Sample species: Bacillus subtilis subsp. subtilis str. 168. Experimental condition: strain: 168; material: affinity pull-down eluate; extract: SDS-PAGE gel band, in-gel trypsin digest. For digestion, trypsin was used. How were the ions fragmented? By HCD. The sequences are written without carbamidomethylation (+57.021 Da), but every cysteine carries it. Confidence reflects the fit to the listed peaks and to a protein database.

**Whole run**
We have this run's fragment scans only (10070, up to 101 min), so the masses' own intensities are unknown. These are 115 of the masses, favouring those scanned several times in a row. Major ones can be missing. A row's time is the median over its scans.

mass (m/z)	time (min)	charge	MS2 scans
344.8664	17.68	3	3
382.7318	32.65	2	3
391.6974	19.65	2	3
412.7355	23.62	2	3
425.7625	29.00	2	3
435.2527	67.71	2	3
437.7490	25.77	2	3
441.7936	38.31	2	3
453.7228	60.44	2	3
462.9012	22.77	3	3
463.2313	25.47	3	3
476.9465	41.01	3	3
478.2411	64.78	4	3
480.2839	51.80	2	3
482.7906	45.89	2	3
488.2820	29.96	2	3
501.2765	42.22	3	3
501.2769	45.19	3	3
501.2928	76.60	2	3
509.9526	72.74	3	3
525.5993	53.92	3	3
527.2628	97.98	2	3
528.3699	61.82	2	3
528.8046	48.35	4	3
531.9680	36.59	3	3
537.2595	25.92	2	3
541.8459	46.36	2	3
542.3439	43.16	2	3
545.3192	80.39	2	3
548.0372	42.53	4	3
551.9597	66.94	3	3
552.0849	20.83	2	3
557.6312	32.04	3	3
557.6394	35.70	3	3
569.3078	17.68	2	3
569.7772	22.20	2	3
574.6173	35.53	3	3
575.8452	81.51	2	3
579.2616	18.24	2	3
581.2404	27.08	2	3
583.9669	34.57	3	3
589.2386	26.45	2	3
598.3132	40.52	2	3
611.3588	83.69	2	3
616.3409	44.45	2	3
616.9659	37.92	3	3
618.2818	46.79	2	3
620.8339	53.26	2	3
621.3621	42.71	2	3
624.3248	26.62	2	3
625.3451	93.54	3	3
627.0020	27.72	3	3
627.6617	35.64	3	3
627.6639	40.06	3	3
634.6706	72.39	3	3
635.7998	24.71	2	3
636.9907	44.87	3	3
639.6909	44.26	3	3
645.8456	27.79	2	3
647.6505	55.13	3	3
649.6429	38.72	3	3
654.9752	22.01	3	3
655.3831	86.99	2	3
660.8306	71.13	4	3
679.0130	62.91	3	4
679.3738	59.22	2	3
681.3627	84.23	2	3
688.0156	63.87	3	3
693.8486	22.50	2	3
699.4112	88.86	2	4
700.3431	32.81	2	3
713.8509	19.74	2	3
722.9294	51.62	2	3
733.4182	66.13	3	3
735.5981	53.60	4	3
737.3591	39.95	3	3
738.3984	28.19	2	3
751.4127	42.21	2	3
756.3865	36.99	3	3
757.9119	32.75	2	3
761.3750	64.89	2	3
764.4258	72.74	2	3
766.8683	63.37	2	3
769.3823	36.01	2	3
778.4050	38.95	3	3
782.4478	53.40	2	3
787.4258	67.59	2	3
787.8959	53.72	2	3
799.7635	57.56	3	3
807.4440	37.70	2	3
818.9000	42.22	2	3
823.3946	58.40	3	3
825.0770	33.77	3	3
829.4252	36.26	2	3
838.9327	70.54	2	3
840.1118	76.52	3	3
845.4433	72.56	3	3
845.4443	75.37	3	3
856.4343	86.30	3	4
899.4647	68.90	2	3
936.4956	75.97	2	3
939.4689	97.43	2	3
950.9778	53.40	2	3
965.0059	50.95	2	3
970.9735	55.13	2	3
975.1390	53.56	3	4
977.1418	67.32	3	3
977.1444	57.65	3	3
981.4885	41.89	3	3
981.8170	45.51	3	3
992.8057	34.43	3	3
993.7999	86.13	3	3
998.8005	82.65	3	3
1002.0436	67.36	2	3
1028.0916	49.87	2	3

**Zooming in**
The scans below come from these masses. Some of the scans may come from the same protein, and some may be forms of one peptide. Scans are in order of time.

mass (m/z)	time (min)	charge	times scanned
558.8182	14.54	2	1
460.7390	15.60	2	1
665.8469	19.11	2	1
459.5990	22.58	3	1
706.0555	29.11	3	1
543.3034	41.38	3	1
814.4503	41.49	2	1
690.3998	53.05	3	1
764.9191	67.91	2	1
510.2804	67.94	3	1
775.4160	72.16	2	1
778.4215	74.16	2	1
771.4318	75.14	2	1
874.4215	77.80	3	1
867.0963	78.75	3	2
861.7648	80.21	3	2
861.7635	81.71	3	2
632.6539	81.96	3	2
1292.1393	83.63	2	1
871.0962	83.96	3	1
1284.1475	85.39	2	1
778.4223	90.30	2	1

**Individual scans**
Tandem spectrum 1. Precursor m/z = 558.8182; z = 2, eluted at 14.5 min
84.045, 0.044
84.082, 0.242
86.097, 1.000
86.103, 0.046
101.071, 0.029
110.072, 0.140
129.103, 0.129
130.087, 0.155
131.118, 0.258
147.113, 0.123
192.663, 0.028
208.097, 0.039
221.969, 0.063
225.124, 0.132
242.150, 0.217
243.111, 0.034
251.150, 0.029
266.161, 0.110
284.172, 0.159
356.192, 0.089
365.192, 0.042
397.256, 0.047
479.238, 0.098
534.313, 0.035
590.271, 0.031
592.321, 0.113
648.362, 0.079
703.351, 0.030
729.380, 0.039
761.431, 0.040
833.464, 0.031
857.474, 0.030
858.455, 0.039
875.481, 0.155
Suggested sequence: IQNINHLHK (confidence 99%)
Identified fragments: immonium Q-NH3 84.045, immonium K-NH3 84.082, immonium L/I 86.097, immonium Q 101.071, immonium H 110.072, y1-H2O 129.103, y1-NH3 130.087, y1 147.113, b2-NH3 225.124, b2 242.150, internal QN 243.111, internal HL 251.150, y2-H2O 266.161, y2 284.172, b3 356.192, internal INH 365.192, y3 397.256, internal NINH 479.238, y4 534.313, y5 648.362, b6-NH3 703.351, y6 761.431, b7 833.464, y7-NH3 858.455, y7 875.481

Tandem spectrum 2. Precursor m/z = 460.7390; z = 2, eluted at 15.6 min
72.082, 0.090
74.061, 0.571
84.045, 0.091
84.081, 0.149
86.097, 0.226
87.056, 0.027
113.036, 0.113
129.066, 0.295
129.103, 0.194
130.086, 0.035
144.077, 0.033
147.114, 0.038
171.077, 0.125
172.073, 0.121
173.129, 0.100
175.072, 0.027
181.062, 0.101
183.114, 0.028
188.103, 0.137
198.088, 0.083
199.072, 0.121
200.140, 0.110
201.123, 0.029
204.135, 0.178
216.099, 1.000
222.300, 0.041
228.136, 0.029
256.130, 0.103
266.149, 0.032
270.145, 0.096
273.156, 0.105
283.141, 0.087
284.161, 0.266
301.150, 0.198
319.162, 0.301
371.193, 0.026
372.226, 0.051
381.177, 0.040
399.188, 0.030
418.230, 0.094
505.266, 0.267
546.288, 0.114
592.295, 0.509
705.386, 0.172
Suggested sequence: TNISSVS[+27.9949]GK (confidence 90%)
Identified fragments: immonium V 72.082, a1 74.061, immonium K-NH3 84.081, immonium L/I 86.097, immonium N 87.056, y1-H2O 129.103, y1-NH3 130.086, y1 147.114, internal IS-CO 173.129, internal SS 175.072, internal IS-H2O 183.114, a2 188.103, b2-H2O 198.088, b2-NH3 199.072, internal NI-CO 200.140, internal IS 201.123, y2 204.135, b2 216.099, internal NI 228.136, y3-H2O 301.150, y3 319.162, b4-NH3 399.188, y4 418.230, y5 505.266, y6 592.295, y7 705.386

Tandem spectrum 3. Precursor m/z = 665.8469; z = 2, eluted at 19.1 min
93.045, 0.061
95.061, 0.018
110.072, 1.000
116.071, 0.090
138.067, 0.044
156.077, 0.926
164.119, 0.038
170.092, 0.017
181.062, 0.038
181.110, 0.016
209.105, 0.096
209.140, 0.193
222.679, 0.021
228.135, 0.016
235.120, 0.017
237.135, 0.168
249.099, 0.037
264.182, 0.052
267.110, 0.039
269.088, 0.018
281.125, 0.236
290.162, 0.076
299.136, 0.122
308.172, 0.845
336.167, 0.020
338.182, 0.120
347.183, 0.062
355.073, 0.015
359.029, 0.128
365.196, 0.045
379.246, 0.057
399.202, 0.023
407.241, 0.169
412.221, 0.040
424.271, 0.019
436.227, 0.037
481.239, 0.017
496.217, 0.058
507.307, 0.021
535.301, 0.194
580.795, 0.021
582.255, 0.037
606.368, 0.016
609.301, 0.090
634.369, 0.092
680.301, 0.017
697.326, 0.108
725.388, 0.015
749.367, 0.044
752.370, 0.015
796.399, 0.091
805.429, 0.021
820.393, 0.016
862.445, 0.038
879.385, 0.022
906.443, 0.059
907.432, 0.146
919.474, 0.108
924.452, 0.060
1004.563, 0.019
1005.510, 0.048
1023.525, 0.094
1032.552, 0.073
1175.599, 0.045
Suggested sequence: VAHVQIGNNLEH (confidence 90%)
Identified fragments: immonium H 110.072, y1-H2O 138.067, y1 156.077, internal AH-CO 181.110, internal AH 209.105, internal HV-CO 209.140, internal VQ 228.135, internal HV 237.135, y2-H2O 267.110, b3-H2O 290.162, b3 308.172, internal HVQ 365.196, a4 379.246, internal IGNN 399.202, b4 407.241, a5 507.307, b5 535.301, y10(2+) 580.795, y7 796.399, y8-H2O 906.443, y8-NH3 907.432, y8 924.452, y9-H2O 1005.510, y9 1023.525

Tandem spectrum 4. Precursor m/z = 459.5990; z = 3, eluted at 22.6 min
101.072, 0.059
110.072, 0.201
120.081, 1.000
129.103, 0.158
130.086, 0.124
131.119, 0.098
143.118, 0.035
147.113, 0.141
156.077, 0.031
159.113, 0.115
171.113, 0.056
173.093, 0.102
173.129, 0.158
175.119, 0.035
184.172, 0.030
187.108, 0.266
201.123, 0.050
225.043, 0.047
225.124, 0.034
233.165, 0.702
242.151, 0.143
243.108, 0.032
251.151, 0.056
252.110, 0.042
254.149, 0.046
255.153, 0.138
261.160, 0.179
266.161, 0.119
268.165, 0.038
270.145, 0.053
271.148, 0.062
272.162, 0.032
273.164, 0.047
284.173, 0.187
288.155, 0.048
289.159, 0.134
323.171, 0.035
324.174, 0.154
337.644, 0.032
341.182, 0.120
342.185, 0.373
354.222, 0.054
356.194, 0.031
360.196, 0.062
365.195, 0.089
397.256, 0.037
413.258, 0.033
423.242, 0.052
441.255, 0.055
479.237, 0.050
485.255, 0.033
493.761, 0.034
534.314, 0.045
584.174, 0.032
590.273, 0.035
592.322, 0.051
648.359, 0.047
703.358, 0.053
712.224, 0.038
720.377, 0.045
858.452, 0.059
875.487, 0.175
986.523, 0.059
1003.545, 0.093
Compared with scan 1, the neutral mass is about 260.15 Da heavier. Recurring here: scan 1's y1, y2, y3, y4, y5 and y7.
Suggested sequence: IFIQNINHLHK (confidence 99%)
Identified fragments: immonium Q 101.072, immonium H 110.072, immonium F 120.081, y1-H2O 129.103, y1-NH3 130.086, y1 147.113, a2 233.165, internal IQ 242.151, internal QN 243.108, internal HL 251.151, internal NH 252.110, b2 261.160, y2-H2O 266.161, y2 284.173, internal IQN 356.194, internal INH 365.195, y3 397.256, internal NINH 479.237, y8-NH3(2+) 493.761, y4 534.314, y5 648.359, y7-NH3 858.452, y7 875.487, y8-NH3 986.523, y8 1003.545

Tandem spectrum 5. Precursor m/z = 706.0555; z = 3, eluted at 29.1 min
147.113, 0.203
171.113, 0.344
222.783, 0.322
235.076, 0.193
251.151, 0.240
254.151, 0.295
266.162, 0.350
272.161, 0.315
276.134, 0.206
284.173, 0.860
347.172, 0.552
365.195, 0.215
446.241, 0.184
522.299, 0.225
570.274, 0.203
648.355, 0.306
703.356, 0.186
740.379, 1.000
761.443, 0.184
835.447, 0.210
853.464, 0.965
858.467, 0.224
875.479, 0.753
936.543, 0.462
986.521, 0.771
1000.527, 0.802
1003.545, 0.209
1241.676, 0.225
Relative to scan 4, this peptide measures about 739.37 Da heavier. The peaks in common include that scan's y1, y2, y5, y7 and y8. Moved by the same mass: scan 4's b2 to 1000.527 (b9 here).
Suggested sequence: VATIHM[+15.9949]AIFIQNINHLHK (confidence 99%)
Identified fragments: y1 147.113, b2 171.113, internal IH 251.151, b3-H2O 254.151, y2-H2O 266.162, b3 272.161, y2 284.173, internal INH 365.195, b5 522.299, y5 648.355, b7 740.379, y6 761.443, b8-H2O 835.447, b8 853.464, y7-NH3 858.467, y7 875.479, y8-NH3 986.521, b9 1000.527, y8 1003.545, b11 1241.676

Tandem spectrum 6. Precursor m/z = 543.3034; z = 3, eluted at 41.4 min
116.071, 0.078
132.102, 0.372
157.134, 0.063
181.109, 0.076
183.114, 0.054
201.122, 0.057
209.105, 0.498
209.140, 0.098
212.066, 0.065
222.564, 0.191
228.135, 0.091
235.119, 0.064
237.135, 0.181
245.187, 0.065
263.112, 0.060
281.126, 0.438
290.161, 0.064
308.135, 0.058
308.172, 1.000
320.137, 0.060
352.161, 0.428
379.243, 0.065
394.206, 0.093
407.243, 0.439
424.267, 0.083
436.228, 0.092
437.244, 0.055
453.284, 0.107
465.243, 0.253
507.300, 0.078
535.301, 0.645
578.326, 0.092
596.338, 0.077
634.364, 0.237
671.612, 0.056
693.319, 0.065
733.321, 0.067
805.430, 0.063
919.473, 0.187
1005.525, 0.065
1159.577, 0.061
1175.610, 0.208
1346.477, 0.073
Compared with scan 3, the neutral mass is about 297.21 Da heavier. Shared peaks include that scan's b3, b4 and b5. Shifted by that mass: that scan's y1 to 453.284 (y4 here).
Suggested sequence: VAHVQIGNNLEHALL (confidence 90%)
Identified fragments: y1 132.102, internal AH-CO 181.109, internal AH 209.105, internal HV-CO 209.140, internal VQ 228.135, internal HV 237.135, y2 245.187, b3-H2O 290.161, b3 308.172, a4 379.243, b4 407.243, internal AHVQ 436.228, y4 453.284, b5 535.301, b11 1175.610

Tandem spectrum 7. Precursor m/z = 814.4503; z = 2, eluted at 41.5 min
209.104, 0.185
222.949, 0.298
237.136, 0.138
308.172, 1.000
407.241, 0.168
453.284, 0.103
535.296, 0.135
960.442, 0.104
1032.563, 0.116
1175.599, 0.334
Same neutral mass as scan 6, at another charge and at about the same time. Recurring here: scan 6's b3, b4, b5, b11 and y4.
Suggested sequence: VAHVQIGNNLEHALL (confidence 90%)
Identified fragments: internal AH 209.104, internal HV 237.136, b3 308.172, b4 407.241, y4 453.284, b5 535.296, b11 1175.599

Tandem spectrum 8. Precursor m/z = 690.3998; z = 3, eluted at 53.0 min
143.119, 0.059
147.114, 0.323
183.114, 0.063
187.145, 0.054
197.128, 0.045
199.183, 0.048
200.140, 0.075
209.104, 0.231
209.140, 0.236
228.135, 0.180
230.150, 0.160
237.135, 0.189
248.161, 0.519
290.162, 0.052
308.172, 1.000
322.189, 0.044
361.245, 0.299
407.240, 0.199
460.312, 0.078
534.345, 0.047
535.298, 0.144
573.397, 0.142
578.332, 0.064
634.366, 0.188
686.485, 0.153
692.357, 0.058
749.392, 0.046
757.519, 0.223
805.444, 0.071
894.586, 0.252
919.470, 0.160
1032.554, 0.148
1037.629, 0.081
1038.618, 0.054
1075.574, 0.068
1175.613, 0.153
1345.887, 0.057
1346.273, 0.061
Compared with scan 6, this peptide measures about 441.29 Da heavier. The peaks in common include that scan's b3, b4, b5 and b11. Shifted by that mass: scan 6's y1 to 573.397 (y5 here), y2 to 686.485 (y6 here), y4 to 894.586 (y8 here).
Suggested sequence: VAHVQIGNNLEHALLVLTK (confidence 99%)
Identified fragments: a2 143.119, y1 147.114, internal VQ-CO 200.140, internal AH 209.104, internal HV-CO 209.140, internal VQ 228.135, y2-H2O 230.150, internal HV 237.135, y2 248.161, b3-H2O 290.162, b3 308.172, internal HAL 322.189, y3 361.245, b4 407.240, y4 460.312, b5 535.298, y5 573.397, y6 686.485, b13(2+) 692.357, y7 757.519, b15(2+) 805.444, y8 894.586, b11 1175.613

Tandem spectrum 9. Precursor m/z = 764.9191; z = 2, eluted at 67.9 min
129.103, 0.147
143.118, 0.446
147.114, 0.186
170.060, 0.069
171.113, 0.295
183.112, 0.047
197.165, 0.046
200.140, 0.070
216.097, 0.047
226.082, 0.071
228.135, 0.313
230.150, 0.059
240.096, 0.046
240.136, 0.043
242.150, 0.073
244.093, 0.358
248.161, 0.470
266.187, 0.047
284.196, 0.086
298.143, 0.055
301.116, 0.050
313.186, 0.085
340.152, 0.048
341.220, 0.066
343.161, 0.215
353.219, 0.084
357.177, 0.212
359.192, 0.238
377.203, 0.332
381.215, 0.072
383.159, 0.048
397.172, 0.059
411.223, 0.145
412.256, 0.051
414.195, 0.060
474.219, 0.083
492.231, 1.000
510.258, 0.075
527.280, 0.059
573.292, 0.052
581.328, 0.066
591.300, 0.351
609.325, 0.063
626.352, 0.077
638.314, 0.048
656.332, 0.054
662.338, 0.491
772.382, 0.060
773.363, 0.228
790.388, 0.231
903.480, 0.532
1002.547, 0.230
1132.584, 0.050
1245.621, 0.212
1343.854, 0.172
Suggested sequence: GLLNEVLQAVN[+0.9840]ETK (confidence 99%)
Identified fragments: y1-H2O 129.103, a2 143.118, y1 147.114, b2 171.113, internal LN-CO 200.140, internal NE-CO 216.097, internal NE-H2O 226.082, internal LN 228.135, y2-H2O 230.150, internal LQ 242.150, internal NE 244.093, y2 248.161, b3-H2O 266.187, b3 284.196, internal LQA 313.186, internal LLN 341.220, internal NEV 343.161, internal LNE 357.177, y3-H2O 359.192, y3 377.203, b4-NH3 381.215, internal VLQA 412.256, y4-H2O 474.219, y4 492.231, b5-NH3 510.258, b5 527.280, y5-H2O 573.292, y5 591.300, b6-NH3 609.325, b6 626.352, y6 662.338, y7-H2O 772.382, y7-NH3 773.363, y7 790.388, y8 903.480, y9 1002.547

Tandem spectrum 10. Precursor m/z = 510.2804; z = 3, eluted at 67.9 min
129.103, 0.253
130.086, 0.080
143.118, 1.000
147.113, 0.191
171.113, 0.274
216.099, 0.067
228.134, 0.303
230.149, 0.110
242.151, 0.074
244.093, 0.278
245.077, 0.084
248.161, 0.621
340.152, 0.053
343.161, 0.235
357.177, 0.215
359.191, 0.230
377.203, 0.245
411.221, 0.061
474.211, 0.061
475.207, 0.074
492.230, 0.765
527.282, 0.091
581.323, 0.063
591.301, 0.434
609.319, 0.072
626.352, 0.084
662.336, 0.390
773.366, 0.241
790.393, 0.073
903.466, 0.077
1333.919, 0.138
Same neutral mass as scan 9, in a different charge state and at about the same time. Recurring here: that scan's b6, y1, y2, y3, y4, y5, y6 and y7.
Suggested sequence: GLLNEVLQAVN[+0.9840]ETK (confidence 99%)
Identified fragments: y1-H2O 129.103, y1-NH3 130.086, a2 143.118, y1 147.113, b2 171.113, internal NE-CO 216.099, internal LN 228.134, y2-H2O 230.149, internal LQ 242.151, internal NE 244.093, internal N[+0.9840]E 245.077, y2 248.161, internal NEV 343.161, internal LNE 357.177, y3-H2O 359.191, y3 377.203, y4-NH3 475.207, y4 492.230, b5 527.282, y5 591.301, b6-NH3 609.319, b6 626.352, y6 662.336, y7-NH3 773.366, y7 790.393

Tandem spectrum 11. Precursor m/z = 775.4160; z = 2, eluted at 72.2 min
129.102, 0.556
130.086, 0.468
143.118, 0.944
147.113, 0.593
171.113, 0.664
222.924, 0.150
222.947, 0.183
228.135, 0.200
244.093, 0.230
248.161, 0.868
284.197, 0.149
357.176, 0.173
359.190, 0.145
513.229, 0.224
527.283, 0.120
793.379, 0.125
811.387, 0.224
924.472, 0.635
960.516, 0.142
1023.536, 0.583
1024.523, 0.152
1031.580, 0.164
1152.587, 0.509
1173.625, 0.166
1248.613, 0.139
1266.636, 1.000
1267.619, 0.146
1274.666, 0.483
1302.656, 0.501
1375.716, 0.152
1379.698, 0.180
Relative to scan 9, this peptide measures about 20.99 Da heavier. Shared peaks include that scan's b2, b3, b5, y1 and y2. Shifted by that mass: that scan's y4 to 513.229, y7 to 811.387, y8 to 924.472, y9 to 1023.536.
Suggested sequence: GLLNEVLQAVNETK with a sodium ion in place of a proton (+21.982 Da) (unlocalised) (confidence 90%)
Identified fragments: y1-H2O 129.102, y1-NH3 130.086, a2 143.118, y1 147.113, b2 171.113, internal LN 228.135, internal NE 244.093, y2 248.161, b3 284.197, internal LNE 357.176, y4 513.229, b5 527.283, y7-H2O 793.379, y7 811.387, y8 924.472, y9 1023.536, y10 1152.587, y11-H2O 1248.613, y11 1266.636, a12 1274.666, b12 1302.656, y12 1379.698

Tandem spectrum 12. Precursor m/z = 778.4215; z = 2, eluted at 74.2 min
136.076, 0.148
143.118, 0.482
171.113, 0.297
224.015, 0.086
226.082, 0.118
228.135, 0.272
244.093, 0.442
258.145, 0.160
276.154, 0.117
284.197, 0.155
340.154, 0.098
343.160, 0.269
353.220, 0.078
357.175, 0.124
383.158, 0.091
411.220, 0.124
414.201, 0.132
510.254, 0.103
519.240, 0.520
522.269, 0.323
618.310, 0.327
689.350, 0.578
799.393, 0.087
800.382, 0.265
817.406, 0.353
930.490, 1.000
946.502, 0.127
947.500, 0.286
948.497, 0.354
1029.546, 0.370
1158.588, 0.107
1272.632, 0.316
Relative to scan 11, the neutral mass is about 6.01 Da heavier. Recurring here: that scan's b2 and b3. Shifted by that mass: scan 11's y4 to 519.240, y7 to 817.406, y8 to 930.490, y9 to 1029.546, y10 to 1158.588.
Suggested sequence: GLLNEVLQAVNET[+27.9949]K (confidence 90%)
Identified fragments: a2 143.118, b2 171.113, internal NE-H2O 226.082, internal LN 228.135, internal NE 244.093, y2-H2O 258.145, y2 276.154, b3 284.197, internal NEV 343.160, internal LNE 357.175, internal AVNE 414.201, b5-NH3 510.254, y4 519.240, y5 618.310, y6 689.350, y7-H2O 799.393, y7-NH3 800.382, y7 817.406, y8 930.490, y9 1029.546, y10 1158.588, y11 1272.632

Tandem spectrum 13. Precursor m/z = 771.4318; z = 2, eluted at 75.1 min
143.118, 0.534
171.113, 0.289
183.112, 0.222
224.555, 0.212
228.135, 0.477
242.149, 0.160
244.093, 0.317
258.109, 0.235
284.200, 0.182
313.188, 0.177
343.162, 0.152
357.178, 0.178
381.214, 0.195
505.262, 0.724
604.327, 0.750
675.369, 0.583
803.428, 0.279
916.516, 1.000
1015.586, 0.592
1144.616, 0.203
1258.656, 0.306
Relative to scan 11, this peptide measures about 7.97 Da lighter. Shared peaks include that scan's b2 and b3. Shifted by that mass: that scan's y4 to 505.262, y7 to 803.428, y8 to 916.516, y9 to 1015.586, y10 to 1144.616.
Suggested sequence: GLLNEVLQAVNE[+14.0157]TK (confidence 85%)
Identified fragments: a2 143.118, b2 171.113, internal LN 228.135, internal LQ 242.149, internal NE 244.093, internal NE[+14.0157] 258.109, b3 284.200, internal LQA 313.188, internal NEV 343.162, internal LNE 357.178, b4-NH3 381.214, y4 505.262, y5 604.327, y6 675.369, y7 803.428, y8 916.516, y9 1015.586, y10 1144.616, y11 1258.656

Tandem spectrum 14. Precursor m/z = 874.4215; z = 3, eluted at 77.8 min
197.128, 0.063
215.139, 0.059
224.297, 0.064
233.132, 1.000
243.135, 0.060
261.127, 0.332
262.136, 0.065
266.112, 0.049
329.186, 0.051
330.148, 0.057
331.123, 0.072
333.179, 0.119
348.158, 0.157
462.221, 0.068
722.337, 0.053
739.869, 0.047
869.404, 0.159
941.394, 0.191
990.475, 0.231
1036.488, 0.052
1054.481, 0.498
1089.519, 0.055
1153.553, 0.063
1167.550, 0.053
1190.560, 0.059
Suggested sequence: MISLQSDQLLEATVGQFM[+15.9949]IEADK and a potassium ion in place of a proton (+37.956 Da), position not fixed by the fragments (confidence 40%)
Identified fragments: y2 262.136, y3 333.179, y4 462.221, y6 722.337, y7 869.404, b8 941.394, y9-H2O 1036.488, b9 1054.481, y10 1153.553, b10 1167.550

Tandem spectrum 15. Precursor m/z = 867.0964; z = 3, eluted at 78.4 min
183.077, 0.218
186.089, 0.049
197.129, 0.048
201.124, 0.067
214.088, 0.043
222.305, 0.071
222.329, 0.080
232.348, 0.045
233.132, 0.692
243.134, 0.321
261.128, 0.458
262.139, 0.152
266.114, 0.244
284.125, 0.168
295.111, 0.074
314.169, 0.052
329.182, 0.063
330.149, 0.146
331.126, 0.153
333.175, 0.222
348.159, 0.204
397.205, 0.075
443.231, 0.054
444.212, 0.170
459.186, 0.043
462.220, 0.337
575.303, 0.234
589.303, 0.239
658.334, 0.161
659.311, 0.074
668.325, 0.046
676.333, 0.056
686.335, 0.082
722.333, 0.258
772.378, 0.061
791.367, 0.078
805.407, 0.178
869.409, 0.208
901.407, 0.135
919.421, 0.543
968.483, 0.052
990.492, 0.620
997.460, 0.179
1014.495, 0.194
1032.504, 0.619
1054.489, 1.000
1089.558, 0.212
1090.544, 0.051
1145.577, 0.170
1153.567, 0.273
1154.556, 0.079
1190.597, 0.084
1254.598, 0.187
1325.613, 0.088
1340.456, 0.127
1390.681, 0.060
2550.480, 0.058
Suggested sequence: M[+15.9949]ISLQSDQLLEATVGQFM[+15.9949]IEADK (confidence 99%)
Identified fragments: internal GQ 186.089, b2-CH4SO 197.129, internal IS 201.124, a2 233.132, internal LE 243.134, b2 261.128, y2 262.139, internal FM[+15.9949] 295.111, internal LEA 314.169, internal SLQ 329.182, b3-H2O 330.149, internal QSD 331.126, y3 333.175, b3 348.159, b4-H2O 443.231, y4-H2O 444.212, internal QSDQ 459.186, y4 462.220, y5 575.303, b5 589.303, b6-NH3 659.311, b6 676.333, y6 722.333, b7 791.367, y7-CH4SO 805.407, y7 869.409, b8-H2O 901.407, b8 919.421, y9-CH4SO 990.492, y8 997.460, b9-H2O 1014.495, b9 1032.504, y9 1054.489, y10-CH4SO 1089.558, b10 1145.577, y10 1153.567, y11-CH4SO 1190.597, y11 1254.598, y13-CH4SO 1390.681

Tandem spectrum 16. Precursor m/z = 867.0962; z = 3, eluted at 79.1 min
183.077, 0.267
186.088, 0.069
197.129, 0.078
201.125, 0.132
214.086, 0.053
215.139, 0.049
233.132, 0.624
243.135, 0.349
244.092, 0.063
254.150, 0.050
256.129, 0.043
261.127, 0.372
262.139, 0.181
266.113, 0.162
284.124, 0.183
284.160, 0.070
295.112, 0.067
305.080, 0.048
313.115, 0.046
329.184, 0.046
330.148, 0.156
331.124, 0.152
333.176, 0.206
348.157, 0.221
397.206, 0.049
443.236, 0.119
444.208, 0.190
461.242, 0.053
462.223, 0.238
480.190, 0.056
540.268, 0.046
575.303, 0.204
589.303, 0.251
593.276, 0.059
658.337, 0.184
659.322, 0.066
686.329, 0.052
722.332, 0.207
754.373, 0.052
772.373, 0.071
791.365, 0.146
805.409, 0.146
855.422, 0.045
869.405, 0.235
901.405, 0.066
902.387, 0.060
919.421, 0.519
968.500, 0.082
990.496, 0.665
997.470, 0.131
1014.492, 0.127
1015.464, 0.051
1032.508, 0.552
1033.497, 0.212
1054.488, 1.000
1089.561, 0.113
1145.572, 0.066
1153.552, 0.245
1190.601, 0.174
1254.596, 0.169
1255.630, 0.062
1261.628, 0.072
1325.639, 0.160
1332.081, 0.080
Same precursor as scan 15. Shared peaks include that scan's y4, y5, y6, y7, y8, y9, y10 and y11.
Suggested sequence: M[+15.9949]ISLQSDQLLEATVGQFM[+15.9949]IEADK (confidence 99%)
Identified fragments: internal GQ 186.088, b2-CH4SO 197.129, internal IS 201.125, internal LE-CO 215.139, a2 233.132, internal LE 243.135, internal DQ 244.092, b2 261.127, y2 262.139, b3-CH4SO 284.160, internal FM[+15.9949] 295.112, internal QSD-H2O 313.115, internal SLQ 329.184, b3-H2O 330.148, internal QSD 331.124, y3 333.176, b3 348.157, b4-H2O 443.236, y4-H2O 444.208, b4 461.242, y4 462.223, internal GQFM[+15.9949] 480.190, y5 575.303, b5 589.303, y6-CH4SO 658.337, y6 722.332, b7 791.365, y7-CH4SO 805.409, b8-CH4SO 855.422, y7 869.405, b8-H2O 901.405, b8-NH3 902.387, b8 919.421, b9-CH4SO 968.500, y8 997.470, b9-H2O 1014.492, b9-NH3 1015.464, b9 1032.508, y9 1054.488, y10-CH4SO 1089.561, b10 1145.572, y10 1153.552, y11-CH4SO 1190.601, y11 1254.596, y12 1325.639

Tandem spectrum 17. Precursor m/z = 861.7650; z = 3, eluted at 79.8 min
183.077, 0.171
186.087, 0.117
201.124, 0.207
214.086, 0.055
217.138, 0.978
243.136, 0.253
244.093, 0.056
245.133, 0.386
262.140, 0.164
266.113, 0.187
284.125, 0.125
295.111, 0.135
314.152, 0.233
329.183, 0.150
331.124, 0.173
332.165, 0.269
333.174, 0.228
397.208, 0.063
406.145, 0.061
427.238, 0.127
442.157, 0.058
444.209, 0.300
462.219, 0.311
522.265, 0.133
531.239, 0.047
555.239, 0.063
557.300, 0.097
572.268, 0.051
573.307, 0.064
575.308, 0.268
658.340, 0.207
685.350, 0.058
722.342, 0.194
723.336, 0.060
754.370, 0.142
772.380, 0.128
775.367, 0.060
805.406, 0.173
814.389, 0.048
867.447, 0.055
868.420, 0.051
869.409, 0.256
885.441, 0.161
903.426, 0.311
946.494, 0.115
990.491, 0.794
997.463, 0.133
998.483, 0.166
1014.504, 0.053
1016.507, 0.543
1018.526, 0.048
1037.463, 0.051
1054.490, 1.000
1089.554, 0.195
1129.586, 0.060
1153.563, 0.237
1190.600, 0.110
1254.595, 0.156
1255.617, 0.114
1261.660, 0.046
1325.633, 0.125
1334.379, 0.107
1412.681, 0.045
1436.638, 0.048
Relative to scan 16, the neutral mass is about 15.99 Da lighter. Recurring here: scan 16's y5, y6, y7, y8, y9, y10, y11 and y12. Shifted by that mass: scan 16's b2 to 245.133, b3 to 332.165, b5 to 573.307, b7 to 775.367, b8 to 903.426.
Suggested sequence: MISLQSDQLLEATVGQFM[+15.9949]IEADK (confidence 99%)
Identified fragments: internal GQ 186.087, internal IS 201.124, a2 217.138, internal LE 243.136, internal DQ 244.093, b2 245.133, y2 262.140, internal FM[+15.9949] 295.111, b3-H2O 314.152, internal SLQ 329.183, internal QSD 331.124, b3 332.165, y3 333.174, b4-H2O 427.238, y4-H2O 444.209, y4 462.219, y5-H2O 557.300, b5 573.307, y5 575.308, y6-CH4SO 658.340, y6 722.342, b7 775.367, y7-CH4SO 805.406, y7 869.409, b8 903.426, y9-CH4SO 990.491, y8 997.463, b9 1016.507, y9-NH3 1037.463, y9 1054.490, y10-CH4SO 1089.554, b10 1129.586, y10 1153.563, y11-CH4SO 1190.600, y11 1254.595, y12 1325.633

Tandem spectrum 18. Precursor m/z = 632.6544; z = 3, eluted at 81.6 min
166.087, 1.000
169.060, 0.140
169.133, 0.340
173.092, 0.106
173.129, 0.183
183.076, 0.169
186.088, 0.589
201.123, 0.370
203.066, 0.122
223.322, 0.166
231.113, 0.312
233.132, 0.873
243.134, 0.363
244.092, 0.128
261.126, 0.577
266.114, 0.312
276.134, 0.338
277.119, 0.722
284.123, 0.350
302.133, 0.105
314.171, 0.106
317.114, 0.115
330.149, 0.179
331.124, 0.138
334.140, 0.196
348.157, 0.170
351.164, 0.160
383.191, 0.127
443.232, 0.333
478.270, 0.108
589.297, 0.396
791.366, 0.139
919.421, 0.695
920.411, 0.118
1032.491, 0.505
Relative to scan 16, the neutral mass is about 703.33 Da lighter. Shared peaks include scan 16's b2, b3, b5, b7, b8 and b9. Moved by the same mass: scan 16's y9 to 351.164 (y3 here).
Suggested sequence: M[+15.9949]ISLQSDQLLEATVGQF (confidence 99%)
Identified fragments: y1 166.087, internal AT 173.092, internal IS-CO 173.129, internal GQ 186.088, internal IS 201.123, internal SD 203.066, a2 233.132, internal LE 243.134, internal DQ 244.092, b2 261.126, y2-H2O 276.134, y2-NH3 277.119, internal EAT-H2O 284.123, internal EAT 302.133, internal LEA 314.171, b3-H2O 330.149, internal QSD 331.124, y3-NH3 334.140, b3 348.157, y3 351.164, b4-H2O 443.232, b5 589.297, b7 791.366, b8 919.421, b9 1032.491

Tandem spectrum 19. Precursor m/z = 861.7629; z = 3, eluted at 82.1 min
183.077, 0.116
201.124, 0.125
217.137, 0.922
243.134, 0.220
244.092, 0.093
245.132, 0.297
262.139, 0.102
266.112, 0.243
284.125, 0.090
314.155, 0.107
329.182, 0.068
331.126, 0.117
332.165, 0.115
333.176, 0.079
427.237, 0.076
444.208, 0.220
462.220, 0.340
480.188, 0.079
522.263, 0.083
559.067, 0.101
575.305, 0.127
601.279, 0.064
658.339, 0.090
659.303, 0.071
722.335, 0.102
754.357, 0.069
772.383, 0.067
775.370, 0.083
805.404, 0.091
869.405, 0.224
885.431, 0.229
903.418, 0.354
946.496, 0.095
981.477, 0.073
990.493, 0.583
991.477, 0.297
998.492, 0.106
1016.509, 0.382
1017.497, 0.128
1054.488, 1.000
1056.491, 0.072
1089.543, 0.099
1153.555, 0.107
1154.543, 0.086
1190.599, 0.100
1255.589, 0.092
The same precursor as scan 17, but 2 min later. Shared peaks include that scan's y2, y3, y4, y5, y6, y7, y9 and y10.
Suggested sequence: MISLQSDQLLEATVGQFM[+15.9949]IEADK (confidence 99%)
Identified fragments: internal IS 201.124, a2 217.137, internal LE 243.134, internal DQ 244.092, b2 245.132, y2 262.139, b3-H2O 314.155, internal SLQ 329.182, internal QSD 331.126, b3 332.165, y3 333.176, b4-H2O 427.237, y4-H2O 444.208, y4 462.220, internal GQFM[+15.9949] 480.188, y5 575.305, y6-CH4SO 658.339, y6 722.335, b7 775.370, y7-CH4SO 805.404, y7 869.405, b8 903.418, y9-CH4SO 990.493, b9-H2O 998.492, b9 1016.509, y9 1054.488, y10 1153.555, y11-CH4SO 1190.599

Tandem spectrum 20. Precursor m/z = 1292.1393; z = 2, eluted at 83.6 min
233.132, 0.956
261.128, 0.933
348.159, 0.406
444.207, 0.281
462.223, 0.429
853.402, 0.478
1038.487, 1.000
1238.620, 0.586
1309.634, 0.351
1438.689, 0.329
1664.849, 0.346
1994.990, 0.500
Compared with scan 16, this peptide measures about 16.00 Da lighter. The peaks in common include scan 16's b2, b3 and y4. Shifted by that mass: scan 16's y7 to 853.402, y9 to 1038.487, y11 to 1238.620, y12 to 1309.634.
Suggested sequence: M[+15.9949]ISLQSDQLLEATVGQFMIEADK (confidence 90%)
Identified fragments: a2 233.132, b2 261.128, b3 348.159, y4-H2O 444.207, y4 462.223, y7 853.402, y9 1038.487, y11 1238.620, y12 1309.634, y13 1438.689, y15 1664.849, y18 1994.990

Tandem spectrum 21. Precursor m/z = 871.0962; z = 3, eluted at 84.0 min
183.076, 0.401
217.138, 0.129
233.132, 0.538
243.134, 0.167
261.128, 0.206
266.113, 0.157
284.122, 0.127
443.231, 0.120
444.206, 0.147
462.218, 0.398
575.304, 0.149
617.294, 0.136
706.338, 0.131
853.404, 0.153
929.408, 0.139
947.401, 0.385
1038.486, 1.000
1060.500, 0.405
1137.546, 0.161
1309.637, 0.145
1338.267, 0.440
Suggested sequence: M[+15.9949]ISLQS[+27.9949]DQLLEATVGQFMIEADK (confidence 40%); M[+15.9949]IS[+27.9949]LQSDQLLEATVGQFMIEADK (confidence 35%)
These differ only in where the modification sits.
Identified fragments for the first candidate: a2 233.132, internal LE 243.134, b2 261.128, b4-H2O 443.231, y4-H2O 444.206, y4 462.218, y5 575.304, y6 706.338, y7 853.404, b8-H2O 929.408, b8 947.401, y9 1038.486, b9 1060.500, y10 1137.546, y12 1309.637

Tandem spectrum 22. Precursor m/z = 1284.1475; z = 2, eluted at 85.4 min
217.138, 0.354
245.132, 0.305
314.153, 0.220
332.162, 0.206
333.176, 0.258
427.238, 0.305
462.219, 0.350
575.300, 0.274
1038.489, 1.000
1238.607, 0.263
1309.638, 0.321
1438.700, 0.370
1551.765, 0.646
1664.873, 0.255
Against scan 20, the neutral mass is about 15.98 Da lighter. Recurring here: scan 20's y4, y9, y11, y12, y13 and y15.
Suggested sequence: MISLQSDQLLEATVGQFMIEADK (confidence 99%)
Identified fragments: a2 217.138, b2 245.132, b3-H2O 314.153, b3 332.162, y3 333.176, b4-H2O 427.238, y4 462.219, y5 575.300, y9 1038.489, y11 1238.607, y12 1309.638, y13 1438.700, y14 1551.765, y15 1664.873

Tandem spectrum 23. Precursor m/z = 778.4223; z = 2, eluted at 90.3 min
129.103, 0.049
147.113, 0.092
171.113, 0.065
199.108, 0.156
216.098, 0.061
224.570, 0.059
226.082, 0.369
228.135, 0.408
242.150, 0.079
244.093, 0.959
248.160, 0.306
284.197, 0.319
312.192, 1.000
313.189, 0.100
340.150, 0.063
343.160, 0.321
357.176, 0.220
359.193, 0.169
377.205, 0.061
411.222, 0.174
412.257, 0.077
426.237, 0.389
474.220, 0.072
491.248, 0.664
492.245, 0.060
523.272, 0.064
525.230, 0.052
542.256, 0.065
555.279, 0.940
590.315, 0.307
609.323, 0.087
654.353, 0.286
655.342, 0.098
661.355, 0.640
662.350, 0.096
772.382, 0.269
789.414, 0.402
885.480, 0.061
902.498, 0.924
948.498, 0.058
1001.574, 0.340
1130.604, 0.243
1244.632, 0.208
Against scan 9, the neutral mass is about 27.01 Da heavier. Recurring here: that scan's y1, y2 and y3.
Suggested sequence: [+27.9949]-GLLNEVLQAVNETK (confidence 90%)
Identified fragments: y1-H2O 129.103, y1 147.113, a2 171.113, b2 199.108, internal NE-CO 216.098, internal NE-H2O 226.082, internal LN 228.135, internal LQ 242.150, internal NE 244.093, y2 248.160, a3 284.197, b3 312.192, internal LQA 313.189, internal NEV 343.160, internal LNE 357.176, y3-H2O 359.193, y3 377.205, internal VLQA 412.257, b4 426.237, y4-NH3 474.220, y4 491.248, b5 555.279, y5 590.315, b6 654.353, y6 661.355, y7-NH3 772.382, y7 789.414, y8-NH3 885.480, y8 902.498, y9 1001.574, y10 1130.604

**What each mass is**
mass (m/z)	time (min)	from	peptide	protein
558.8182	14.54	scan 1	IQNINHLHK	relA
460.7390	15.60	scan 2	TNISSVS[+27.9949]GK	relA
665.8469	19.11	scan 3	VAHVQIGNNLEH	a variant or close relative of darB
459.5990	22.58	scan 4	IFIQNINHLHK	relA
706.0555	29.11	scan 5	VATIHM[+15.9949]AIFIQNINHLHK	relA
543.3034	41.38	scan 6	VAHVQIGNNLEHALL	a variant or close relative of darB
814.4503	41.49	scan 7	VAHVQIGNNLEHALL	a variant or close relative of darB
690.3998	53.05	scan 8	VAHVQIGNNLEHALLVLTK	a variant or close relative of darB
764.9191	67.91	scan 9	GLLNEVLQAVN[+0.9840]ETK	relA
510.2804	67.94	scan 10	GLLNEVLQAVN[+0.9840]ETK	relA
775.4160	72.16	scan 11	GLLNEVLQAVNETK with a sodium ion in place of a proton (+21.982 Da) (unlocalised)	relA
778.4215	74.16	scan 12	GLLNEVLQAVNET[+27.9949]K	relA
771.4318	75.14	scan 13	GLLNEVLQAVNE[+14.0157]TK	relA
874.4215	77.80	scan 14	MISLQSDQLLEATVGQFM[+15.9949]IEADK + a potassium ion in place of a proton (+37.956 Da) (site open) (only a guess)	darB, if the peptide is right
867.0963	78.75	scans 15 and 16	M[+15.9949]ISLQSDQLLEATVGQFM[+15.9949]IEADK	darB
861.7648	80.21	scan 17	MISLQSDQLLEATVGQFM[+15.9949]IEADK	darB
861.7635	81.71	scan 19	MISLQSDQLLEATVGQFM[+15.9949]IEADK	darB
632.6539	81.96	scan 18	M[+15.9949]ISLQSDQLLEATVGQF	darB
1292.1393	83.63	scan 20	M[+15.9949]ISLQSDQLLEATVGQFMIEADK	darB
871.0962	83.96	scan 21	M[+15.9949]ISLQS[+27.9949]DQLLEATVGQFMIEADK (only a guess)	darB, if the peptide is right
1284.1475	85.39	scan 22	MISLQSDQLLEATVGQFMIEADK	darB
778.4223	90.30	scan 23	[+27.9949]-GLLNEVLQAVNETK	relA

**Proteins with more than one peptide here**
- Scans 1, 2, 4, 5, 9, 10, 11, 12, 13 and 23: 5 peptides of GTP pyrophosphokinase (relA, O54408). These scans cover residues 670-692 and 698-715 of its 734 residues.
- Scans 3, 6, 7, 8, 15, 16, 17, 18, 19, 20 and 22: 5 peptides of Cyclic di-AMP receptor B (darB, O31698) or of its close relatives. Scans 14 and 21 may belong here too.